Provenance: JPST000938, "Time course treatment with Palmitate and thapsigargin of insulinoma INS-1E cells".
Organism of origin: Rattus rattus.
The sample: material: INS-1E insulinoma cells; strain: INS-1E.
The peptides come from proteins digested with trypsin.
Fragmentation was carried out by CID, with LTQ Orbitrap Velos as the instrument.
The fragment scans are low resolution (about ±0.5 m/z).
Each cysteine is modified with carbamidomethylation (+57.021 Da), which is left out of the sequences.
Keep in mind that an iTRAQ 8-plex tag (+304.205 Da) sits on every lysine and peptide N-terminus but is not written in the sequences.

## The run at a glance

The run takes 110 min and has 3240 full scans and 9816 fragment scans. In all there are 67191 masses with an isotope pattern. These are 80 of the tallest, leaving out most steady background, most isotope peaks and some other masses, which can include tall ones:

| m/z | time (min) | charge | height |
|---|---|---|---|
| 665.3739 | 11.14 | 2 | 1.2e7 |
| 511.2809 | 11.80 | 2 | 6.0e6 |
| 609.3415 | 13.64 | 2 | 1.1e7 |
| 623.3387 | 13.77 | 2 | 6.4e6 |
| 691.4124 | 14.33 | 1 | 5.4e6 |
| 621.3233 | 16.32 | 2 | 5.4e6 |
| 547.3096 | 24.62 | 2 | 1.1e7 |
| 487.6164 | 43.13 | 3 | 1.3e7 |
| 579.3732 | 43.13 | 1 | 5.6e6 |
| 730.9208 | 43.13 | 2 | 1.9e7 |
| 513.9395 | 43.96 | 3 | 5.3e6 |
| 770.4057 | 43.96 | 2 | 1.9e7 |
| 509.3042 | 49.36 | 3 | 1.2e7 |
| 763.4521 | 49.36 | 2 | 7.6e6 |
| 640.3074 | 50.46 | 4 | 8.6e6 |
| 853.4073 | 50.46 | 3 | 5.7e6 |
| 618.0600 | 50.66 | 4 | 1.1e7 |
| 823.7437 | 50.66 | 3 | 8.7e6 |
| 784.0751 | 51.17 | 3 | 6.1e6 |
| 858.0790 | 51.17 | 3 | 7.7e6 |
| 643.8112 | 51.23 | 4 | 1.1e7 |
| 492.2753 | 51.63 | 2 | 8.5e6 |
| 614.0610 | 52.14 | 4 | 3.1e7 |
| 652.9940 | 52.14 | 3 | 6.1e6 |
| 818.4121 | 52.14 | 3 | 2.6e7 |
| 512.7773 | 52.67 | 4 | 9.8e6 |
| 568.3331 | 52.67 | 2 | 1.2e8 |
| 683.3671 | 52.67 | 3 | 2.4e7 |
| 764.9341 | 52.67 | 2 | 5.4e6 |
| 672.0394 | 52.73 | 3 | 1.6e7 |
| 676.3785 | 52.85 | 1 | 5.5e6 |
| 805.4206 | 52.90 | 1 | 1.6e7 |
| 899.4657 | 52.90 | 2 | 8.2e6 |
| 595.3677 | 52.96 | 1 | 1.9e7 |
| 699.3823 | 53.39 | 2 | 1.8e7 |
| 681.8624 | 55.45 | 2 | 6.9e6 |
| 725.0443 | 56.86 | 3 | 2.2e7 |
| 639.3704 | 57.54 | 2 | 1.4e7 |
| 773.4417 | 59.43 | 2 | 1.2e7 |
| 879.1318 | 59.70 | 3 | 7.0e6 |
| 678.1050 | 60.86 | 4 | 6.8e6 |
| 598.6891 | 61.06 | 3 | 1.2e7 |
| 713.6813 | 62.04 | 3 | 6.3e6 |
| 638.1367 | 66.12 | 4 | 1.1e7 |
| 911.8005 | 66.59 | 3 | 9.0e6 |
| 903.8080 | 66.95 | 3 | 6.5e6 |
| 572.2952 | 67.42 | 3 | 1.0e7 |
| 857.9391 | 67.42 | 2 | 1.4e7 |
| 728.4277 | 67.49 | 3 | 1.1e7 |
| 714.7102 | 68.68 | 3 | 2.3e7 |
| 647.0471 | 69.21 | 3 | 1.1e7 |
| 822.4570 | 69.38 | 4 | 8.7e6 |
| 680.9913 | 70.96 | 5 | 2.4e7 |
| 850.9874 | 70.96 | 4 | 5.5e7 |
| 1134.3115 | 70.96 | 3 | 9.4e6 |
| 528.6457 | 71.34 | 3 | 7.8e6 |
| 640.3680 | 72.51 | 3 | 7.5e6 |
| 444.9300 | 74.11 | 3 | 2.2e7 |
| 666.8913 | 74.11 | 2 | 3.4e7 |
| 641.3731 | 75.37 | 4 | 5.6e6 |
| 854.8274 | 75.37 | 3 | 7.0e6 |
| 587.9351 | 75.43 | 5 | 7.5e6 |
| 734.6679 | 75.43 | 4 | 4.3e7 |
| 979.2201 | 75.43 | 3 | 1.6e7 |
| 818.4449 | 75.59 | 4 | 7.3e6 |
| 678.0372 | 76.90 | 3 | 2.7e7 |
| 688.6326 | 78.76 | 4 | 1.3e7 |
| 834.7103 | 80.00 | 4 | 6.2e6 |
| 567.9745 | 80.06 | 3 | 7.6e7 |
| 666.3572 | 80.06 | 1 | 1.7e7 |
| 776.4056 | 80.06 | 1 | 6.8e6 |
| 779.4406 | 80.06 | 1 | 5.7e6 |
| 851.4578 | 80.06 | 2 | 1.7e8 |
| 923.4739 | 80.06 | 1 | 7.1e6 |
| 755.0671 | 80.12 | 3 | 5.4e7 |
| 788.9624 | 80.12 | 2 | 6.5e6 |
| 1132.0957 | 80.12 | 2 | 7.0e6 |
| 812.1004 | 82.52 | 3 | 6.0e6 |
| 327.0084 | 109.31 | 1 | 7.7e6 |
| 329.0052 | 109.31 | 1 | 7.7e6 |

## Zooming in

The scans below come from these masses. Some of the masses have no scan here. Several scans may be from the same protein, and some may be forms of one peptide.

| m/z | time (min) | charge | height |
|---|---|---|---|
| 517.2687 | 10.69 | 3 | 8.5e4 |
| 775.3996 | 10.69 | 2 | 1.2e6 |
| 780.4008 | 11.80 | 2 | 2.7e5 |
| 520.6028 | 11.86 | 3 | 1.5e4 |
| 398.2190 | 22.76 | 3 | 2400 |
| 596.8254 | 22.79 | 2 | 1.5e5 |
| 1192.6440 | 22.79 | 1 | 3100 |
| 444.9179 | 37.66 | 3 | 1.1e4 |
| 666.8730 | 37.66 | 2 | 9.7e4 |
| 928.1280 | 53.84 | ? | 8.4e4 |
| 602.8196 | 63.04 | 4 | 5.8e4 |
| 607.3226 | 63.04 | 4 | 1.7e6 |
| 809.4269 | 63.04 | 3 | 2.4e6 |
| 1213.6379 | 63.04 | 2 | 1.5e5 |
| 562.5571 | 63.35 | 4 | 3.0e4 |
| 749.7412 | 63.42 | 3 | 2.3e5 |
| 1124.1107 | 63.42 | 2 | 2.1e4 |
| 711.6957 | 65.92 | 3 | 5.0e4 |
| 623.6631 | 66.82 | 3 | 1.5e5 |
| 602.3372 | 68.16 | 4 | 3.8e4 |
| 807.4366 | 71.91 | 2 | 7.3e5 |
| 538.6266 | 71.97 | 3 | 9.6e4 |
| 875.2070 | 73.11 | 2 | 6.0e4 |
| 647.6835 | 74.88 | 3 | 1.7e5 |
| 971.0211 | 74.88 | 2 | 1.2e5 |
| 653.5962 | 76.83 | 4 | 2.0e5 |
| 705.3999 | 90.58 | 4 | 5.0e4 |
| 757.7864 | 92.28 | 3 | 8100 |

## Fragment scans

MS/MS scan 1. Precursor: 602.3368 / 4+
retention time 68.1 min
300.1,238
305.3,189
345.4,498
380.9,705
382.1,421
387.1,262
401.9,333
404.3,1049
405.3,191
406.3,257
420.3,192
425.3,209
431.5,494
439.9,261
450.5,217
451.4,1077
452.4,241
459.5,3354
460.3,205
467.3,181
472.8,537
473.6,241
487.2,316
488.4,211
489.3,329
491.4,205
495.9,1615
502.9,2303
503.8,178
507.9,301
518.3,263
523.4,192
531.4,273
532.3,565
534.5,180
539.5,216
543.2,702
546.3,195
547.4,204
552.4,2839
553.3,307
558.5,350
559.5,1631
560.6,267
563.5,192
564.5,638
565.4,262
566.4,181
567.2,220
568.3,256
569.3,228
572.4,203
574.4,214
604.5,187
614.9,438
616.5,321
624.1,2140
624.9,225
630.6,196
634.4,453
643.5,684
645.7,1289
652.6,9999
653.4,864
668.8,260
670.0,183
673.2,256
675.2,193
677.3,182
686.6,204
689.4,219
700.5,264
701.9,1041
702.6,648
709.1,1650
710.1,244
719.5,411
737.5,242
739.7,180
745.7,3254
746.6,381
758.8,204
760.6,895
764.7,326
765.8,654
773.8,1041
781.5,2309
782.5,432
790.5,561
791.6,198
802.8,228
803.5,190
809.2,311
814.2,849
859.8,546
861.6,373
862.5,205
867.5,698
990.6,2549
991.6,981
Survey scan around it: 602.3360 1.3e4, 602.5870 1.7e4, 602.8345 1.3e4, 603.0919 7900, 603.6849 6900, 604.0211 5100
Ranked matches:
* VSLDAAELGEISDIHTK: 99%
Source protein: Serine/threonine-protein kinase TBK1 (Tbk1, D4A7D3, Rattus norvegicus)
What each peak is: y9²⁺ at 652.6, y5²⁺ at 459.5, b12²⁺ at 745.7, y2 at 552.4, b7 at 990.6, y6²⁺ at 502.9, y8²⁺ at 624.1, y10²⁺ at 709.1, y7²⁺ at 559.5, b7²⁺ at 495.9, b10²⁺ at 645.7, y1 at 451.4, b1 at 404.3, b11²⁺ at 701.9, y11²⁺ at 773.8, b7 M+1 at 991.6, b5 at 790.5, b4 at 719.5, b6 at 861.6, y2 M+1 at 553.3, y1 M+1 at 452.4, y3 at 689.4, b6 M+1 at 862.5, b2 at 491.4, b5 M+1 at 791.6, b1 M+1 at 405.3

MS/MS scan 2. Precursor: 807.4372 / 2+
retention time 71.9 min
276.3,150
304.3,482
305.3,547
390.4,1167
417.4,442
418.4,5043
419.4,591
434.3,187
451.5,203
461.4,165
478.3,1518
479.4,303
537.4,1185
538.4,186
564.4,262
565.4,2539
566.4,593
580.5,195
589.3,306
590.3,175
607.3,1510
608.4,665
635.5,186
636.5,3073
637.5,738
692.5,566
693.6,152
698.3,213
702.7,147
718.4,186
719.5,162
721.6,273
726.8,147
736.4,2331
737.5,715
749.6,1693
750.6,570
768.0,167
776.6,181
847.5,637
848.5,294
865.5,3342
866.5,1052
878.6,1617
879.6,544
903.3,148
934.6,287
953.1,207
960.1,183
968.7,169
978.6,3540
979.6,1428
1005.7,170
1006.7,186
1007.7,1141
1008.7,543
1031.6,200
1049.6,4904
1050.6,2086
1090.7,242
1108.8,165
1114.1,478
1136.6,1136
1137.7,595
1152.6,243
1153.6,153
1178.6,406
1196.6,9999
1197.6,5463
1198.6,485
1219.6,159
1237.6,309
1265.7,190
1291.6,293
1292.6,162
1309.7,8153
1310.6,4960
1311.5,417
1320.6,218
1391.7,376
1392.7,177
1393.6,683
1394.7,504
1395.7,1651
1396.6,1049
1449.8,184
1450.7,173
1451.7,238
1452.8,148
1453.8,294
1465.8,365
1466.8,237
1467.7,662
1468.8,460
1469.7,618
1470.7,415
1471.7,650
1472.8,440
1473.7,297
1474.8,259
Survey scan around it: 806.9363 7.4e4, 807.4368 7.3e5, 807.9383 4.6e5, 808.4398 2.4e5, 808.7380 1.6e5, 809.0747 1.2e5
Ranked matches:
* LFAIEEETTTR: 99%
Source protein: Serine/threonine-protein kinase TBK1 (Tbk1, D4A7D3, Rattus norvegicus)
What each peak is: y10 at 1196.6, y10 M+1 at 1197.6, b1 at 418.4, y9 at 1049.6, y8 at 978.6, y7 at 865.5, b3 at 636.5, b2 at 565.4, y6 at 736.4, y9 M+1 at 1050.6, b4 at 749.6, b5 at 878.6, y4 at 478.3, y5 at 607.3, y8 M+1 at 979.6, a2 at 537.4, a1 at 390.4, b6 at 1007.7, b7 at 1136.6, y7 M+1 at 866.5, b3 M+1 at 637.5, y6 M+1 at 737.5, y7-H2O at 847.5, b7 M+1 at 1137.7, b2 M+1 at 566.4, b1 M+1 at 419.4, b4 M+1 at 750.6, b5 M+1 at 879.6, b6 M+1 at 1008.7, y5²⁺ at 304.3, y10-H2O at 1178.6, b8 at 1237.6, y5-H2O at 589.3, y4 M+1 at 479.4, a4 at 721.6

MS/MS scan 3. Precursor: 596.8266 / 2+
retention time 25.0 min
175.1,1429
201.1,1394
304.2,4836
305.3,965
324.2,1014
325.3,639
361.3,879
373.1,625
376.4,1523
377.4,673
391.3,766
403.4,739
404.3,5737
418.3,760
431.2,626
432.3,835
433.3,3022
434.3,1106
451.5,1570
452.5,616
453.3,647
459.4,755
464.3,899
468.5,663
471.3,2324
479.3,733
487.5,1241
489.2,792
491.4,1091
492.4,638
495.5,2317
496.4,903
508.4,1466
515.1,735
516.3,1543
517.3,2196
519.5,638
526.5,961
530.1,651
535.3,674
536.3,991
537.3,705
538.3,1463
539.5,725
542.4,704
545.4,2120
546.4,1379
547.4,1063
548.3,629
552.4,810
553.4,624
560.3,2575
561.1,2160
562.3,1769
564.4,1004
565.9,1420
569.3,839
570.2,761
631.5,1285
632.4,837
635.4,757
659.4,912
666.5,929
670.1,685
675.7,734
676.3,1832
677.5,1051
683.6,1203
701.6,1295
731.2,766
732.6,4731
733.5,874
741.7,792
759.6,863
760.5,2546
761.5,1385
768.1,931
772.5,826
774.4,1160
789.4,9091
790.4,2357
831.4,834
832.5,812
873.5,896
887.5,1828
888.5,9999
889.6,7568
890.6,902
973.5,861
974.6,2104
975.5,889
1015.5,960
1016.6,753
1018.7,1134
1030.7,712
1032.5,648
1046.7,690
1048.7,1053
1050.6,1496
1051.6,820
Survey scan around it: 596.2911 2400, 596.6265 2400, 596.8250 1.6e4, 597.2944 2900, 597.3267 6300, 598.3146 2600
Ranked matches:
* VLNEEER: 99%
Source protein: Catalase (Cat, P04762, Rattus norvegicus)
What each peak is: y6 at 789.4, b1 at 404.3, y2 at 304.2, y3 at 433.3, b4 at 760.5, y6 M+1 at 790.4, b2 at 517.3, y5 at 676.3, y4 at 562.3, a1 at 376.4, y1 at 175.1, b4 M+1 at 761.5, b3 at 631.5, b6 at 1018.7, y3 M+1 at 434.3, y5 M+1 at 677.5

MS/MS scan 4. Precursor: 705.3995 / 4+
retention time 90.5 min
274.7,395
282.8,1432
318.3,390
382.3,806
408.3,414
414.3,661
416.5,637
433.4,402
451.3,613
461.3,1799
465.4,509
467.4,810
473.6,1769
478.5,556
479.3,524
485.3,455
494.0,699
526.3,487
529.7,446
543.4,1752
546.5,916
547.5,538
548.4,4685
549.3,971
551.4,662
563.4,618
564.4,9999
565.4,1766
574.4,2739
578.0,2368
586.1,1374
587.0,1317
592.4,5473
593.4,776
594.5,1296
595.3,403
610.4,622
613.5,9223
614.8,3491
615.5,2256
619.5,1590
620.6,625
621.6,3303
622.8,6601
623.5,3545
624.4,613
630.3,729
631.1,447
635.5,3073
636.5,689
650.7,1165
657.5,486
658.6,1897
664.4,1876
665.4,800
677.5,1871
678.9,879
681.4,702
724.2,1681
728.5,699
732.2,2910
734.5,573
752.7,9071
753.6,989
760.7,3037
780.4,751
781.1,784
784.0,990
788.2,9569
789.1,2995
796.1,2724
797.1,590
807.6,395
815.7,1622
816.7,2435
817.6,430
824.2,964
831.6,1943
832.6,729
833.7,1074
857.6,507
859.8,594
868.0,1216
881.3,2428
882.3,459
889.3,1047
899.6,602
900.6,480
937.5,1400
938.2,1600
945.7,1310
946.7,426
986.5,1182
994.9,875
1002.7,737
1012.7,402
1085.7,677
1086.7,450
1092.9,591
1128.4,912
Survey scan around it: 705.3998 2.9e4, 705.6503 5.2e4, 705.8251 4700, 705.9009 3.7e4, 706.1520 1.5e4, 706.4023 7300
Ranked matches:
* KIHGAGEMAQELRELATLSR: 65%
Source protein: Zinc finger protein 729 (Zfp729, A0A0G2JZD8, Rattus norvegicus), if the peptide is right
What each peak is: b9²⁺ at 752.7, y16³⁺ at 592.4, b10²⁺ at 816.7, b11²⁺ at 881.3, y11²⁺ at 658.6, y8²⁺ at 473.6, b12²⁺ at 937.5, y8 at 945.7, y10²⁺ at 594.5, b2-NH3 at 833.7, y14²⁺ at 824.2, y8 M+1 at 946.7

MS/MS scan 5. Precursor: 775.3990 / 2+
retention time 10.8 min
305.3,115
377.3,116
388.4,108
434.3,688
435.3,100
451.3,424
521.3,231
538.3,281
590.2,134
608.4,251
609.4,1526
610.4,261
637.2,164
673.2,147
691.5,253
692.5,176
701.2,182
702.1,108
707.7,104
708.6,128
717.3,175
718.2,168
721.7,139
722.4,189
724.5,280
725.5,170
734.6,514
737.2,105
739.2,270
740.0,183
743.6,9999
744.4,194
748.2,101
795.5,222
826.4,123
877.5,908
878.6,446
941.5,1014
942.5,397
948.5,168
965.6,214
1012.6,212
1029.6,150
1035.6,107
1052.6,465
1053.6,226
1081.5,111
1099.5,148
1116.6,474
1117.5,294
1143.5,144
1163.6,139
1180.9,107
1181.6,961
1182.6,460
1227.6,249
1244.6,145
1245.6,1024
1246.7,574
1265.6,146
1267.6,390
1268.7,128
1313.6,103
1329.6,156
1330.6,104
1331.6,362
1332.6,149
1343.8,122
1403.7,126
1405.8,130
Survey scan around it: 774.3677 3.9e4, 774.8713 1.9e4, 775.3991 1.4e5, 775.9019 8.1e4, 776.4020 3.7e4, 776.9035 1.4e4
Ranked matches:
* ESSM[+15.9949]ADASK: 99%
Source protein: Paired amphipathic helix protein Sin3a (Sin3a, D3ZBP2, Rattus norvegicus)
What each peak is: y3 at 609.4, b6 at 941.5, y8 at 1116.6, y1 at 451.3, y8 M+1 at 1117.5, y2 at 538.3, y4 at 724.5, y3 M+1 at 610.4, b3 at 608.4, b2 at 521.3, y5 at 795.5, y4 M+1 at 725.5

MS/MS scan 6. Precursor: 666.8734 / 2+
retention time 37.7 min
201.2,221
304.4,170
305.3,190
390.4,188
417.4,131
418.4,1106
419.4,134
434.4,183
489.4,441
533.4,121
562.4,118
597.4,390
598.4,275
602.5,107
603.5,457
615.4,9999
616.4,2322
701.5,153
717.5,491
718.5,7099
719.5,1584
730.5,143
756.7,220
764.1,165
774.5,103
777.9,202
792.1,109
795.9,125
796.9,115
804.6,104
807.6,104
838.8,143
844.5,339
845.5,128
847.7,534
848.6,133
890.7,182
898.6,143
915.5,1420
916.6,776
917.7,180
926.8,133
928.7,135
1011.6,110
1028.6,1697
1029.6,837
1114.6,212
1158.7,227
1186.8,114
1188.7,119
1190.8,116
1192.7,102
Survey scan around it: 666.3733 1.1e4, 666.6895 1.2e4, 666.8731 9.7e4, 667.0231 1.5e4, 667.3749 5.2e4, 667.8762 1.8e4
Ranked matches:
* LANDPTIER: 99%
Source protein: V-type proton ATPase subunit B, brain isoform (Atp6v1b2, P62815, Rattus norvegicus)
What each peak is: y5 at 615.4, b4 at 718.5, y5 M+1 at 616.4, b4 M+1 at 719.5, y8 at 915.5, b1 at 418.4, b6 at 916.6, b3 at 603.5, b2 at 489.4, y5-H2O at 597.4, y7 at 844.5, b8 at 1158.7, b6 M+1 at 917.7, b1 M+1 at 419.4, y7 M+1 at 845.5

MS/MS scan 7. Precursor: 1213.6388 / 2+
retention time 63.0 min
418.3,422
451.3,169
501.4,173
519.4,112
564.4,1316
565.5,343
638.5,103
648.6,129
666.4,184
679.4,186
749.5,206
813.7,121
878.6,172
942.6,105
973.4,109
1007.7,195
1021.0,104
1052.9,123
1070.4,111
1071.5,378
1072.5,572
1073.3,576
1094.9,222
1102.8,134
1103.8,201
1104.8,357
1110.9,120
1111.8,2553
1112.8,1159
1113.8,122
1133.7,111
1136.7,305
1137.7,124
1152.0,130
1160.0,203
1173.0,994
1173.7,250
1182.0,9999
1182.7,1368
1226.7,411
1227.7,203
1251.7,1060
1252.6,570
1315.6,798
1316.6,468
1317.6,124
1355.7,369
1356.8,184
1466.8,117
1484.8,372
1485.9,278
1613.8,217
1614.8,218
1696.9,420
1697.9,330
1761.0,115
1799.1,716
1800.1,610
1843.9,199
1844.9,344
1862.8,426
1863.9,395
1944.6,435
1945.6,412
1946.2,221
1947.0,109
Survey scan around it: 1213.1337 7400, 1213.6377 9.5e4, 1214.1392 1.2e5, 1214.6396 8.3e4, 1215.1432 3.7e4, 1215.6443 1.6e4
Ranked matches:
* LTFM[+15.9949]EEEDKDLYIR: 99%
Source protein: Dipeptidyl peptidase 3 (Dpp3, O55096, Rattus norvegicus)
What each peak is: y6 at 1111.8, y4 at 564.4, y6 M+1 at 1112.8, b8 at 1315.6, b8 M+1 at 1316.6, b10 at 1862.8, b1 at 418.3, y7 at 1226.7, b10 M+1 at 1863.9, b6 at 1071.5, y9 at 1484.8, y8 at 1355.7, b10-H2O at 1844.9, y4 M+1 at 565.5, y9 M+1 at 1485.9, y10 M+1 at 1614.8, y10 at 1613.8, y7 M+1 at 1227.7, y5 at 679.4, y8 M+1 at 1356.8, b3 at 666.4, b2-H2O at 501.4, y9-H2O at 1466.8, b2 at 519.4

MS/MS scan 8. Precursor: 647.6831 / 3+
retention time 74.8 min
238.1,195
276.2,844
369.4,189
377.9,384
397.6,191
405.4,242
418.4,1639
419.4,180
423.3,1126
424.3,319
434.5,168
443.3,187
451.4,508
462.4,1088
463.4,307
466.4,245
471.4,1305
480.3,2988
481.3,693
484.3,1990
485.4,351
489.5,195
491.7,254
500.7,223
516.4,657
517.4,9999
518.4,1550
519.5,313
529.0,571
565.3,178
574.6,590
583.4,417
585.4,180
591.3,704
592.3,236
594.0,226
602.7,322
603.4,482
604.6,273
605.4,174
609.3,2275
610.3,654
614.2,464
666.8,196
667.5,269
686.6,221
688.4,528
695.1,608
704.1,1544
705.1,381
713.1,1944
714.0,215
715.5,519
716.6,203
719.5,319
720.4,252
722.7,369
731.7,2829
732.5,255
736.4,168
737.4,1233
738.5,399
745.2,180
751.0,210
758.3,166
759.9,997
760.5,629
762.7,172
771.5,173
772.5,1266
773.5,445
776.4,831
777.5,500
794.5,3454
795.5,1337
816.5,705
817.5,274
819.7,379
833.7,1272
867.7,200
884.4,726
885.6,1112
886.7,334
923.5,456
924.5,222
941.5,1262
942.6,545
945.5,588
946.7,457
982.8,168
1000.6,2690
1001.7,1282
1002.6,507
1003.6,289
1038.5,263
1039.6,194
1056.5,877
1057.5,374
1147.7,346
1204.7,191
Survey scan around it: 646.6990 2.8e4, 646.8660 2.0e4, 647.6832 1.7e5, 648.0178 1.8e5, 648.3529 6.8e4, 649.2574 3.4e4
Ranked matches:
* LVPTGLDFGQEGFTR: 99%
Source protein: Nucleolar protein 1 (Nop2, D4ACW1, Rattus norvegicus)
What each peak is: b2 at 517.4, y7 at 794.5, y4 at 480.3, b11²⁺ at 731.7, b7 at 1000.6, y5 at 609.3, y13²⁺ at 713.1, b1 at 418.4, b2 M+1 at 518.4, y13-H2O²⁺ at 704.1, y7 M+1 at 795.5, y8²⁺ at 471.4, b7 M+1 at 1001.7, b13²⁺ at 833.7, b5 at 772.5, y8 at 941.5, y6 at 737.4, y3 at 423.3, b6 at 885.6, y8-H2O²⁺ or y4-H2O at 462.4, b12²⁺ at 759.9, y9 at 1056.5, y2 at 276.2, y7-H2O at 776.4, y5-H2O at 591.3, y4 M+1 at 481.3, y5 M+1 at 610.3, y9²⁺ at 529.0, y8 M+1 at 942.6, b4 at 715.5, y7-H2O M+1 at 777.5, y8-H2O at 923.5, b5 M+1 at 773.5, y6 M+1 at 738.5, y9 M+1 at 1057.5, b8 at 1147.7, b6 M+1 at 886.7, y3 M+1 at 424.3, y9-H2O at 1038.5, y8-H2O M+1 at 924.5, b4 M+1 at 716.6, y9-H2O M+1 at 1039.6, b1 M+1 at 419.4

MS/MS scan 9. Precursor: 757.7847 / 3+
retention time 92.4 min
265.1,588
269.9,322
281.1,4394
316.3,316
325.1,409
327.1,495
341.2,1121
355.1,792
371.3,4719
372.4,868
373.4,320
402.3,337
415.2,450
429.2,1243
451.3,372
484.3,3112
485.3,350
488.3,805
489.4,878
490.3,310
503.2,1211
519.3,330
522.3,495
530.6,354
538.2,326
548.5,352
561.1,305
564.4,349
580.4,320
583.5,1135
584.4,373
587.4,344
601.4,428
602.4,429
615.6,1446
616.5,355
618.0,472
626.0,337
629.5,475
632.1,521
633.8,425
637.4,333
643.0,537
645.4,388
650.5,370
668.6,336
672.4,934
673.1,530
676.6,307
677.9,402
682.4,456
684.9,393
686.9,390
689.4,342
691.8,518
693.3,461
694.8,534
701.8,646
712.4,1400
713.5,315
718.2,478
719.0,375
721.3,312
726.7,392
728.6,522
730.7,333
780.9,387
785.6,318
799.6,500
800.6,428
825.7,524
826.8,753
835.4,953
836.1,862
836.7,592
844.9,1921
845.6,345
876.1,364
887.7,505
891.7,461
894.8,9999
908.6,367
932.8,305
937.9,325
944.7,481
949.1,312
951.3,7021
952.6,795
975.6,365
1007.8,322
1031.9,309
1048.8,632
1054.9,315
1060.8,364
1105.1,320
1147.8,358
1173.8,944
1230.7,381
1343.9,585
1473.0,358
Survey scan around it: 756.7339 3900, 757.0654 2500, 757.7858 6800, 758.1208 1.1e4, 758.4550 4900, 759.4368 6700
Ranked matches:
* TLLLVSELGLESEVLPVR: 99%
Source protein: Protoporphyrinogen oxidase (Ppox, A6JFW5, Rattus norvegicus)
What each peak is: b14²⁺ at 894.8, b15²⁺ at 951.3, y3 at 371.3, y4 at 484.3, b13²⁺ at 844.9, y6 at 712.4, y5 at 583.5, b8 at 1173.8, b10²⁺ at 672.4, y3 M+1 at 372.4, b13-H2O²⁺ at 836.1, b10 at 1343.9, y7 at 799.6, y5 M+1 at 584.4, b7 at 1060.8, b11 at 1473.0, y4 M+1 at 485.3, y6 M+1 at 713.5

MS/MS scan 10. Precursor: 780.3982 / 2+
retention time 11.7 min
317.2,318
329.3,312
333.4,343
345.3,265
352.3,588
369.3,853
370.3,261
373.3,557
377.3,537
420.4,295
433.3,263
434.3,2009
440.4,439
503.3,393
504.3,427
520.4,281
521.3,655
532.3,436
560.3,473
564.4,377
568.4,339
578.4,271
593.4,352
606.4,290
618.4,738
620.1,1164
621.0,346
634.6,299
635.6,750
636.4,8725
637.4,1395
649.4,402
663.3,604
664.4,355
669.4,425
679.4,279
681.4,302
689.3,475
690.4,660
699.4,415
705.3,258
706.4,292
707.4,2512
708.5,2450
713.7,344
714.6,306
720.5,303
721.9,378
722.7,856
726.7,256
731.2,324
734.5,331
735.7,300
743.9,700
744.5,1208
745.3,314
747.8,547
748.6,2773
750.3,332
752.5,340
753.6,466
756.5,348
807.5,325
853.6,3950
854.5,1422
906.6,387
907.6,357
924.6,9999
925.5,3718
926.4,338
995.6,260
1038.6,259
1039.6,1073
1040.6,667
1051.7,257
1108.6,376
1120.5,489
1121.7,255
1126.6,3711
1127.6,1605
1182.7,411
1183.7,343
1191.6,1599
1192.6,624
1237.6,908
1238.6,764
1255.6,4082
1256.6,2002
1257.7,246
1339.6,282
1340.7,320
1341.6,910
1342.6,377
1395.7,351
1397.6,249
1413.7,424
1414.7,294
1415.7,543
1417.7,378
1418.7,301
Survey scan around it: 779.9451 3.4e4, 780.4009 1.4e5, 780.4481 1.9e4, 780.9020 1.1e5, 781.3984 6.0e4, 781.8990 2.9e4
Ranked matches:
* ESDAPSTQAPPR: 99%
Source protein: Zinc finger protein 516 (Zfp516, A0ABK0LHI7, Rattus norvegicus)
What each peak is: y9 at 924.6, b3 at 636.4, y8 at 853.6, y9 M+1 at 925.5, y11 at 1126.6, b4 at 707.4, b1 at 434.3, y11 M+1 at 1127.6, b9 at 1191.6, y8 M+1 at 854.5, b3 M+1 at 637.4, y10 at 1039.6, y3 at 369.3, b3-H2O at 618.4, y10 M+1 at 1040.6, b2 at 521.3, b9 M+1 at 1192.6, y3-NH3 at 352.3, b8 at 1120.5, b4-H2O at 689.3, y4 at 440.4, y6 at 669.4, b2-H2O at 503.3, y9-H2O at 906.6, y11-H2O at 1108.6, y7 at 756.5, y5 at 568.4, a4 at 679.4, y3 M+1 at 370.3, b8 M+1 at 1121.7

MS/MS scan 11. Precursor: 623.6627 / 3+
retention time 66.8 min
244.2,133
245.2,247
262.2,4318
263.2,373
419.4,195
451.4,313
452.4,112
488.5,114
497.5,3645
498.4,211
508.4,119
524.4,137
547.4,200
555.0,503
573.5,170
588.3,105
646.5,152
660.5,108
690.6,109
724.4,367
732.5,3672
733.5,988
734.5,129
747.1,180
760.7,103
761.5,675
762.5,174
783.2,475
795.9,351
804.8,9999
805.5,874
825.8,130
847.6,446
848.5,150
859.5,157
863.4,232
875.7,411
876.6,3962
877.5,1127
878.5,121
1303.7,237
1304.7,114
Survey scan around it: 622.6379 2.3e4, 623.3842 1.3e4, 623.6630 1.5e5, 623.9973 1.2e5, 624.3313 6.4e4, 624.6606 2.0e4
Ranked matches:
* NQVDDIRSFLDSR: 99%
Source protein: Auxilin (Dnajc6, A0A8I6AMT9, Rattus norvegicus)
What each peak is: b11²⁺ at 804.8, y2 at 262.2, b5 at 876.6, y8²⁺ at 497.5, b5 M+1 at 877.5, b4 at 761.5, y9²⁺ at 555.0, y6 at 724.4, y2-NH3 at 245.2, b2 at 547.4, b1 at 419.4, b4 M+1 at 762.5, b3 at 646.5

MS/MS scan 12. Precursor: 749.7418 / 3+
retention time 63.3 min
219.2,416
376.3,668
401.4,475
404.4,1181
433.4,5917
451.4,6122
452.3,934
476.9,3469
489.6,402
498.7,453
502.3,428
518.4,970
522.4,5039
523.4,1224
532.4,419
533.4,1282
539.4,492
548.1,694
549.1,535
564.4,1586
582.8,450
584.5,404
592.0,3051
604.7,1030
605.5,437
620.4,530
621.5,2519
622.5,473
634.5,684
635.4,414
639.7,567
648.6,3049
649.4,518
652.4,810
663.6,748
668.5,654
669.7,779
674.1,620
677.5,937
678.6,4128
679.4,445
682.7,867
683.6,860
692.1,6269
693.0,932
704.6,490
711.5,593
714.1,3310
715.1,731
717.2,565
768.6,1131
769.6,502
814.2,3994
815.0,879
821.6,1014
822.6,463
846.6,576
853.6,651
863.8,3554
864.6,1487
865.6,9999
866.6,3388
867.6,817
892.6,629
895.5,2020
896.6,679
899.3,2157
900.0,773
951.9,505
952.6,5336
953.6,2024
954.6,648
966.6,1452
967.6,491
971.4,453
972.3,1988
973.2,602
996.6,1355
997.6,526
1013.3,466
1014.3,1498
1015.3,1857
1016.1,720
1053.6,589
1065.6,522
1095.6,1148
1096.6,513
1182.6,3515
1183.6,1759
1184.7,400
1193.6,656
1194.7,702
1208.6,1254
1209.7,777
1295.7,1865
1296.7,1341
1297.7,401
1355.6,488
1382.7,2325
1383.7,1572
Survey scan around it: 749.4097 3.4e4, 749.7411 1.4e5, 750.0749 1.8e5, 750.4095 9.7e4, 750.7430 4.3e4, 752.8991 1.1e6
Ranked matches:
* AYEGQIEIM[+15.9949]AAEVAK: 90%
Source protein: Structural maintenance of chromosomes protein (Smc2, D4A5Q2, Rattus norvegicus)
What each peak is: y1 at 451.4, y1-H2O at 433.4, y2 at 522.4, b9²⁺ at 678.6, b12²⁺ at 814.2, b13²⁺ at 863.8, b10²⁺ at 714.1, y3 at 621.5, b14²⁺ at 899.3, b6 at 966.6, b8 at 1208.6, y2 M+1 at 523.4, b7 at 1095.6, y5 at 821.6, y1 M+1 at 452.3, b8 M+1 at 1209.7, b1 at 376.3, b3 at 668.5, b5 at 853.6, y6 at 892.6, b7 M+1 at 1096.6, b6 M+1 at 967.6, b9 at 1355.6, y3 M+1 at 622.5, y5 M+1 at 822.6

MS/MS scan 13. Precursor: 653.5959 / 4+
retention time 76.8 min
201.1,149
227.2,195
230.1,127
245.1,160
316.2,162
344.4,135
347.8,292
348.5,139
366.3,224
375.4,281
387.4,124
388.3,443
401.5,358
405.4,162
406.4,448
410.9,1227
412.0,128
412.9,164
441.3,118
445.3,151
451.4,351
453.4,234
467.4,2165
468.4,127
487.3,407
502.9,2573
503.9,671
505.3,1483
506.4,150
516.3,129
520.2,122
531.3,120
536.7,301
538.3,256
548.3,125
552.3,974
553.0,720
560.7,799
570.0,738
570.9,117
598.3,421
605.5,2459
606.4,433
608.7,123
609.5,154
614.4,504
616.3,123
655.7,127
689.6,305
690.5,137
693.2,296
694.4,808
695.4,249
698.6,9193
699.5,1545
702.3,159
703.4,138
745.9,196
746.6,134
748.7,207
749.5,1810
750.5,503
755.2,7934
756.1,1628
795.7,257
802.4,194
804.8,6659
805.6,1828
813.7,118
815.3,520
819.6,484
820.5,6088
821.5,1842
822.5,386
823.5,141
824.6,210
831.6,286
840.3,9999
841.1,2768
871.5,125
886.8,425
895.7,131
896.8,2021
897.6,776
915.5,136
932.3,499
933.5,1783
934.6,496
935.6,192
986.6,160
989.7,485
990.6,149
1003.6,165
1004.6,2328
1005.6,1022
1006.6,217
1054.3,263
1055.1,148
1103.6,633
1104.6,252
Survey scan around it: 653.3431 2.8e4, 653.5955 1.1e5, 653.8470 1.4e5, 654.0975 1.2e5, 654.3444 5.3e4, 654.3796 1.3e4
Ranked matches:
* TVEDAIAVLSVAEEADRHPER: 99%
Source protein: Uncharacterized protein RGD1310931_predicted (Ccdc124, A6K9Y9, Rattus norvegicus)
What each peak is: y15²⁺ at 840.3, y12²⁺ at 698.6, y13²⁺ at 755.2, y14²⁺ at 804.8, b5 at 820.5, y10²⁺ at 605.5, b7 at 1004.6, b6²⁺ at 467.4, y16²⁺ at 896.8, b5 M+1 at 821.5, b4 at 749.5, b6 at 933.5, b2 at 505.3, b5²⁺ at 410.9, b7 M+1 at 1005.6, y5 at 694.4, b4 M+1 at 750.5, b6 M+1 at 934.6, y18²⁺ at 989.7, b1 at 406.4, b2-H2O at 487.3, y5²⁺ at 347.8, y19²⁺ at 1054.3, y4 at 538.3, y5 M+1 at 695.4, b2 M+1 at 506.4

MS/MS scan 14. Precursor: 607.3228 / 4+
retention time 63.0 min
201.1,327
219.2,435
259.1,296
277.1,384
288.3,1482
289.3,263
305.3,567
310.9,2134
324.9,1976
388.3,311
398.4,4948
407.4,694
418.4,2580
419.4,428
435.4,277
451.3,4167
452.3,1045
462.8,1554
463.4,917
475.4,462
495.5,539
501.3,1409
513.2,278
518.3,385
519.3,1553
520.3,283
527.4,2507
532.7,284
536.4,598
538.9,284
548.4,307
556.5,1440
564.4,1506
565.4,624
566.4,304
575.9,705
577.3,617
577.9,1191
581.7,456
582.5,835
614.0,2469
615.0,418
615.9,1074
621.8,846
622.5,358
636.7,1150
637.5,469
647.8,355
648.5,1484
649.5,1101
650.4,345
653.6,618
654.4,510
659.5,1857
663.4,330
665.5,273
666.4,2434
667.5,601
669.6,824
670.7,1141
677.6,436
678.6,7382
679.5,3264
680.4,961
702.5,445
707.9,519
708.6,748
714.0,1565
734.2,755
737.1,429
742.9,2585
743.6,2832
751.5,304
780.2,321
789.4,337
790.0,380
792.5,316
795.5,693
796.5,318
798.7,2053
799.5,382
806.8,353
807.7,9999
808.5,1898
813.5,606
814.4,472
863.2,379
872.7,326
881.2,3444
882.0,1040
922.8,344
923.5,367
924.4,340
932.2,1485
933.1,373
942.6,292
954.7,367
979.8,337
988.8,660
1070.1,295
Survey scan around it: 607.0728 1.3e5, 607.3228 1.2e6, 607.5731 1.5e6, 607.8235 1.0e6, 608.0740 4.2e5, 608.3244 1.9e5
Same neutral mass as scan 7, in a different charge state and at about the same time. The peaks in common include that scan's b1, b2, b3, y4 and y5.
Ranked matches:
* LTFM[+15.9949]EEEDKDLYIR: 99%
Source protein: Dipeptidyl peptidase 3 (Dpp3, O55096, Rattus norvegicus)
What each peak is: y10²⁺ at 807.7, y8²⁺ at 678.6, y3 at 451.3, y11²⁺ at 881.2, y5 at 679.5, y9²⁺ at 742.9, b1 at 418.4, y7²⁺ at 614.0, b3 at 666.4, y10-H2O²⁺ at 798.7, b2 at 519.3, y4 at 564.4, b10²⁺ at 932.2, b3-H2O at 648.5, y2 at 288.3, y6²⁺ at 556.5, b2-H2O at 501.3, y12³⁺ at 636.7, y13³⁺ at 670.7, y3 M+1 at 452.3, y5 M+1 at 680.4, y8-H2O²⁺ at 669.6, b4-H2O at 795.5, y4 M+1 at 565.4, b4 at 813.5, b3 M+1 at 667.5, b1 M+1 at 419.4, b4-H2O M+1 at 796.5, b12²⁺ at 1070.1, b5 at 942.6, b2 M+1 at 520.3

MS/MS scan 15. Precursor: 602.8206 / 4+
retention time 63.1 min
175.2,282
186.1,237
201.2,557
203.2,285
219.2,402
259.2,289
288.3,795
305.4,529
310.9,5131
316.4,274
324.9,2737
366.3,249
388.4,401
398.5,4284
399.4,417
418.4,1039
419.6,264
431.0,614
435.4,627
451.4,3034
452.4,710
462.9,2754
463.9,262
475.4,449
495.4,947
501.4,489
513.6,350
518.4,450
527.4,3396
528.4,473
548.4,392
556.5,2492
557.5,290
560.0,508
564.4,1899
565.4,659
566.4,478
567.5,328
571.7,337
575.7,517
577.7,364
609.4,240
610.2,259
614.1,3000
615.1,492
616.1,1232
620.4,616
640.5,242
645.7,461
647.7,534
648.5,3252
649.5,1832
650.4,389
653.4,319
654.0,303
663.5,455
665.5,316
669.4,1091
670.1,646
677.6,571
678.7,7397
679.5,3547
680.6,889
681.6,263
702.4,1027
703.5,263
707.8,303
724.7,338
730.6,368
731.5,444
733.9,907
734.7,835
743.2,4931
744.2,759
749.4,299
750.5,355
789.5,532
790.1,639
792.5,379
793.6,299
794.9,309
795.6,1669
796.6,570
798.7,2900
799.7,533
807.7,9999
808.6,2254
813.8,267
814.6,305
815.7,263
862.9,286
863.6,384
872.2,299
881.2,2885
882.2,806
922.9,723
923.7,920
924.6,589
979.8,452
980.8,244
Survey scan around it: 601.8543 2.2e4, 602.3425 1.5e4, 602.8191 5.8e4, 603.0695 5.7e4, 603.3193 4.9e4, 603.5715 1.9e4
Against scan 14, the neutral mass is about 18.01 Da lighter. Shared peaks include that scan's y4, y5, y6²⁺, y7²⁺, y8²⁺, y9²⁺, y10²⁺ and y11²⁺. Shifted by that mass: scan 14's b2 to 501.4, b3 to 648.5, b4 to 795.6.
Ranked matches:
* LT[-18.0106]FM[+15.9949]EEEDKDLYIR: 90%
Source protein: Dipeptidyl peptidase 3 (Dpp3, O55096, Rattus norvegicus)
What each peak is: y10²⁺ at 807.7, y8²⁺ at 678.7, y9²⁺ at 743.2, b4²⁺ at 398.5, y5 at 679.5, b6²⁺ at 527.4, b3 at 648.5, y3 at 451.4, y7²⁺ at 614.1, y10-H2O²⁺ at 798.7, y11²⁺ at 881.2, b5²⁺ at 462.9, b3²⁺ at 324.9, y6²⁺ at 556.5, y4 at 564.4, b4 at 795.6, y8-H2O²⁺ at 669.4, b1 at 418.4, y5 M+1 at 680.6, y2 at 288.3, y3 M+1 at 452.4, y4 M+1 at 565.4, b4 M+1 at 796.6, b2 at 501.4, y1 at 175.2, b1 M+1 at 419.6

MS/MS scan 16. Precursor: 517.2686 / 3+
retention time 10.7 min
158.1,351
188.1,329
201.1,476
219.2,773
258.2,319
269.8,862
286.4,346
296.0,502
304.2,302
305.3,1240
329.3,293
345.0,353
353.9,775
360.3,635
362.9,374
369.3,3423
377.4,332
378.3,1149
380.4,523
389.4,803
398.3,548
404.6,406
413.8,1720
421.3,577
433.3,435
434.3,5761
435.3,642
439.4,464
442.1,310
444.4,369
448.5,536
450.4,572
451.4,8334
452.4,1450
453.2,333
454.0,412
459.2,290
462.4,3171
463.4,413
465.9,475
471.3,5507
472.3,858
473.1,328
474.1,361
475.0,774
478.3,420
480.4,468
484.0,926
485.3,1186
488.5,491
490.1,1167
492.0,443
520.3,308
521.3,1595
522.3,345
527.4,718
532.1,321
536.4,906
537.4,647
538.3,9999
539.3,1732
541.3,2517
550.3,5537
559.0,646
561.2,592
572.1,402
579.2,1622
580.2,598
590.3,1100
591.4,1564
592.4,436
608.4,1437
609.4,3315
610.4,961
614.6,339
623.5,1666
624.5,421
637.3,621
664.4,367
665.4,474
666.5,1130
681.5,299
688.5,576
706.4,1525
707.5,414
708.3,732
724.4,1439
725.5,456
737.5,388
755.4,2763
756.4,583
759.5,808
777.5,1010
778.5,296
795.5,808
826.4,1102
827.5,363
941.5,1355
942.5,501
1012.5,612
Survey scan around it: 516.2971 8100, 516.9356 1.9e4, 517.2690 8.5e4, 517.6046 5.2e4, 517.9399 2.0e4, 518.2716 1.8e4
The same neutral mass as scan 5, at another charge and at about the same time. The peaks in common include scan 5's b2, b3, b6, y1, y2, y3, y4 and y5.
Ranked matches:
* ESSM[+15.9949]ADASK: 99%
Source protein: Paired amphipathic helix protein Sin3a (Sin3a, D3ZBP2, Rattus norvegicus)
What each peak is: y2 at 538.3, y1 at 451.4, b1 at 434.3, b8²⁺ at 550.3, b6²⁺ at 471.3, b4-H2O²⁺ at 369.3, y3 at 609.4, b6-H2O²⁺ at 462.4, b4 at 755.4, b8-H2O²⁺ at 541.3, y2 M+1 at 539.3, b5²⁺ at 413.8, b2 at 521.3, y3-H2O at 591.4, y4-H2O at 706.4, y1 M+1 at 452.4, y4 at 724.4, b3 at 608.4, b6 at 941.5, y3²⁺ at 305.3, b4²⁺ at 378.3, b5 at 826.4, b3-H2O at 590.3, y5-H2O at 777.5, y3 M+1 at 610.4, y2²⁺ at 269.8, y5 at 795.5, y5-H2O²⁺ at 389.4, b1 M+1 at 435.3, b7 at 1012.5, b4 M+1 at 756.4, y5²⁺ at 398.3, y4 M+1 at 725.5, y1-H2O at 433.3, b5 M+1 at 827.5, b2 M+1 at 522.3, y5-H2O M+1 at 778.5

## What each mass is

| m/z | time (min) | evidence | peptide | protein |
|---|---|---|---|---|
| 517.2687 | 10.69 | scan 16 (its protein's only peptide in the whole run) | ESSM[+15.9949]ADASK | Sin3a (rests on one peptide) |
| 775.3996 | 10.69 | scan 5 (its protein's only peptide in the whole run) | ESSM[+15.9949]ADASK | Sin3a (rests on one peptide) |
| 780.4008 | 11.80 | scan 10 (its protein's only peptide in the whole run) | ESDAPSTQAPPR | Zfp516 (rests on one peptide) |
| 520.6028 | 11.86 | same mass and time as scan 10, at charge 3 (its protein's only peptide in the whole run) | ESDAPSTQAPPR | Zfp516 (rests on one peptide) |
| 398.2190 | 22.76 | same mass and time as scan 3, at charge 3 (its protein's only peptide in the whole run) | VLNEEER | Cat (rests on one peptide) |
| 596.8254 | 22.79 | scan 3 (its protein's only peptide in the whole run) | VLNEEER | Cat (rests on one peptide) |
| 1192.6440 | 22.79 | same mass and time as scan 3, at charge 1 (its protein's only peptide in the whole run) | VLNEEER | Cat (rests on one peptide) |
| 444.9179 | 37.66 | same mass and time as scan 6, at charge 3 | LANDPTIER | Atp6v1b2 |
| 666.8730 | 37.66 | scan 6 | LANDPTIER | Atp6v1b2 |
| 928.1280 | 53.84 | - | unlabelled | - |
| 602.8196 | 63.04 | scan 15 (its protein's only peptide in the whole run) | LT[-18.0106]FM[+15.9949]EEEDKDLYIR | Dpp3 (rests on one peptide) |
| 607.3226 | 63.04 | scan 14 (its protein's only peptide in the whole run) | LTFM[+15.9949]EEEDKDLYIR | Dpp3 (rests on one peptide) |
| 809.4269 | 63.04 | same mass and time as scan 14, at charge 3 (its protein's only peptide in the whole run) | LTFM[+15.9949]EEEDKDLYIR | Dpp3 (rests on one peptide) |
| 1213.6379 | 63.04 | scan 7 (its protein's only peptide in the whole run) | LTFM[+15.9949]EEEDKDLYIR | Dpp3 (rests on one peptide) |
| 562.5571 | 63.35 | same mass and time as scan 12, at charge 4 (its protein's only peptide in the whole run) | AYEGQIEIM[+15.9949]AAEVAK | Smc2 (rests on one peptide) |
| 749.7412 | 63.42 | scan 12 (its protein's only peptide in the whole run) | AYEGQIEIM[+15.9949]AAEVAK | Smc2 (rests on one peptide) |
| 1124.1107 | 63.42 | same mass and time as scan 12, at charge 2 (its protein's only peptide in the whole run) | AYEGQIEIM[+15.9949]AAEVAK | Smc2 (rests on one peptide) |
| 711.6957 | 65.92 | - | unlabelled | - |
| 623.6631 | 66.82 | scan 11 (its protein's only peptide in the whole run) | NQVDDIRSFLDSR | Dnajc6 (rests on one peptide) |
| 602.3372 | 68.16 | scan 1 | VSLDAAELGEISDIHTK | Tbk1 |
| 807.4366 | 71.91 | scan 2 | LFAIEEETTTR | Tbk1 |
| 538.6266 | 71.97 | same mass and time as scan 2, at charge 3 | LFAIEEETTTR | Tbk1 |
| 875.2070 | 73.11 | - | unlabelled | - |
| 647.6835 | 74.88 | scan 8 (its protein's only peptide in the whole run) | LVPTGLDFGQEGFTR | Nop2 (rests on one peptide) |
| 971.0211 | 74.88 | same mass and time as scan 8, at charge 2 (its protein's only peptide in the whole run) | LVPTGLDFGQEGFTR | Nop2 (rests on one peptide) |
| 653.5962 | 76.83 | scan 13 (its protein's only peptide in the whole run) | TVEDAIAVLSVAEEADRHPER | Ccdc124 (rests on one peptide) |
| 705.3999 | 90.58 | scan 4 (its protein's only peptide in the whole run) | KIHGAGEMAQELRELATLSR (uncertain) | Zfp729, if the peptide is right (rests on one peptide) |
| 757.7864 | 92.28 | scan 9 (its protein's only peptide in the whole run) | TLLLVSELGLESEVLPVR | Ppox (rests on one peptide) |

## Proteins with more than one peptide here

- Scans 1 and 2: 2 peptides of Serine/threonine-protein kinase TBK1 (Tbk1, D4A7D3, Rattus norvegicus). These scans cover residues 70-80 and 488-504 of its 729 residues.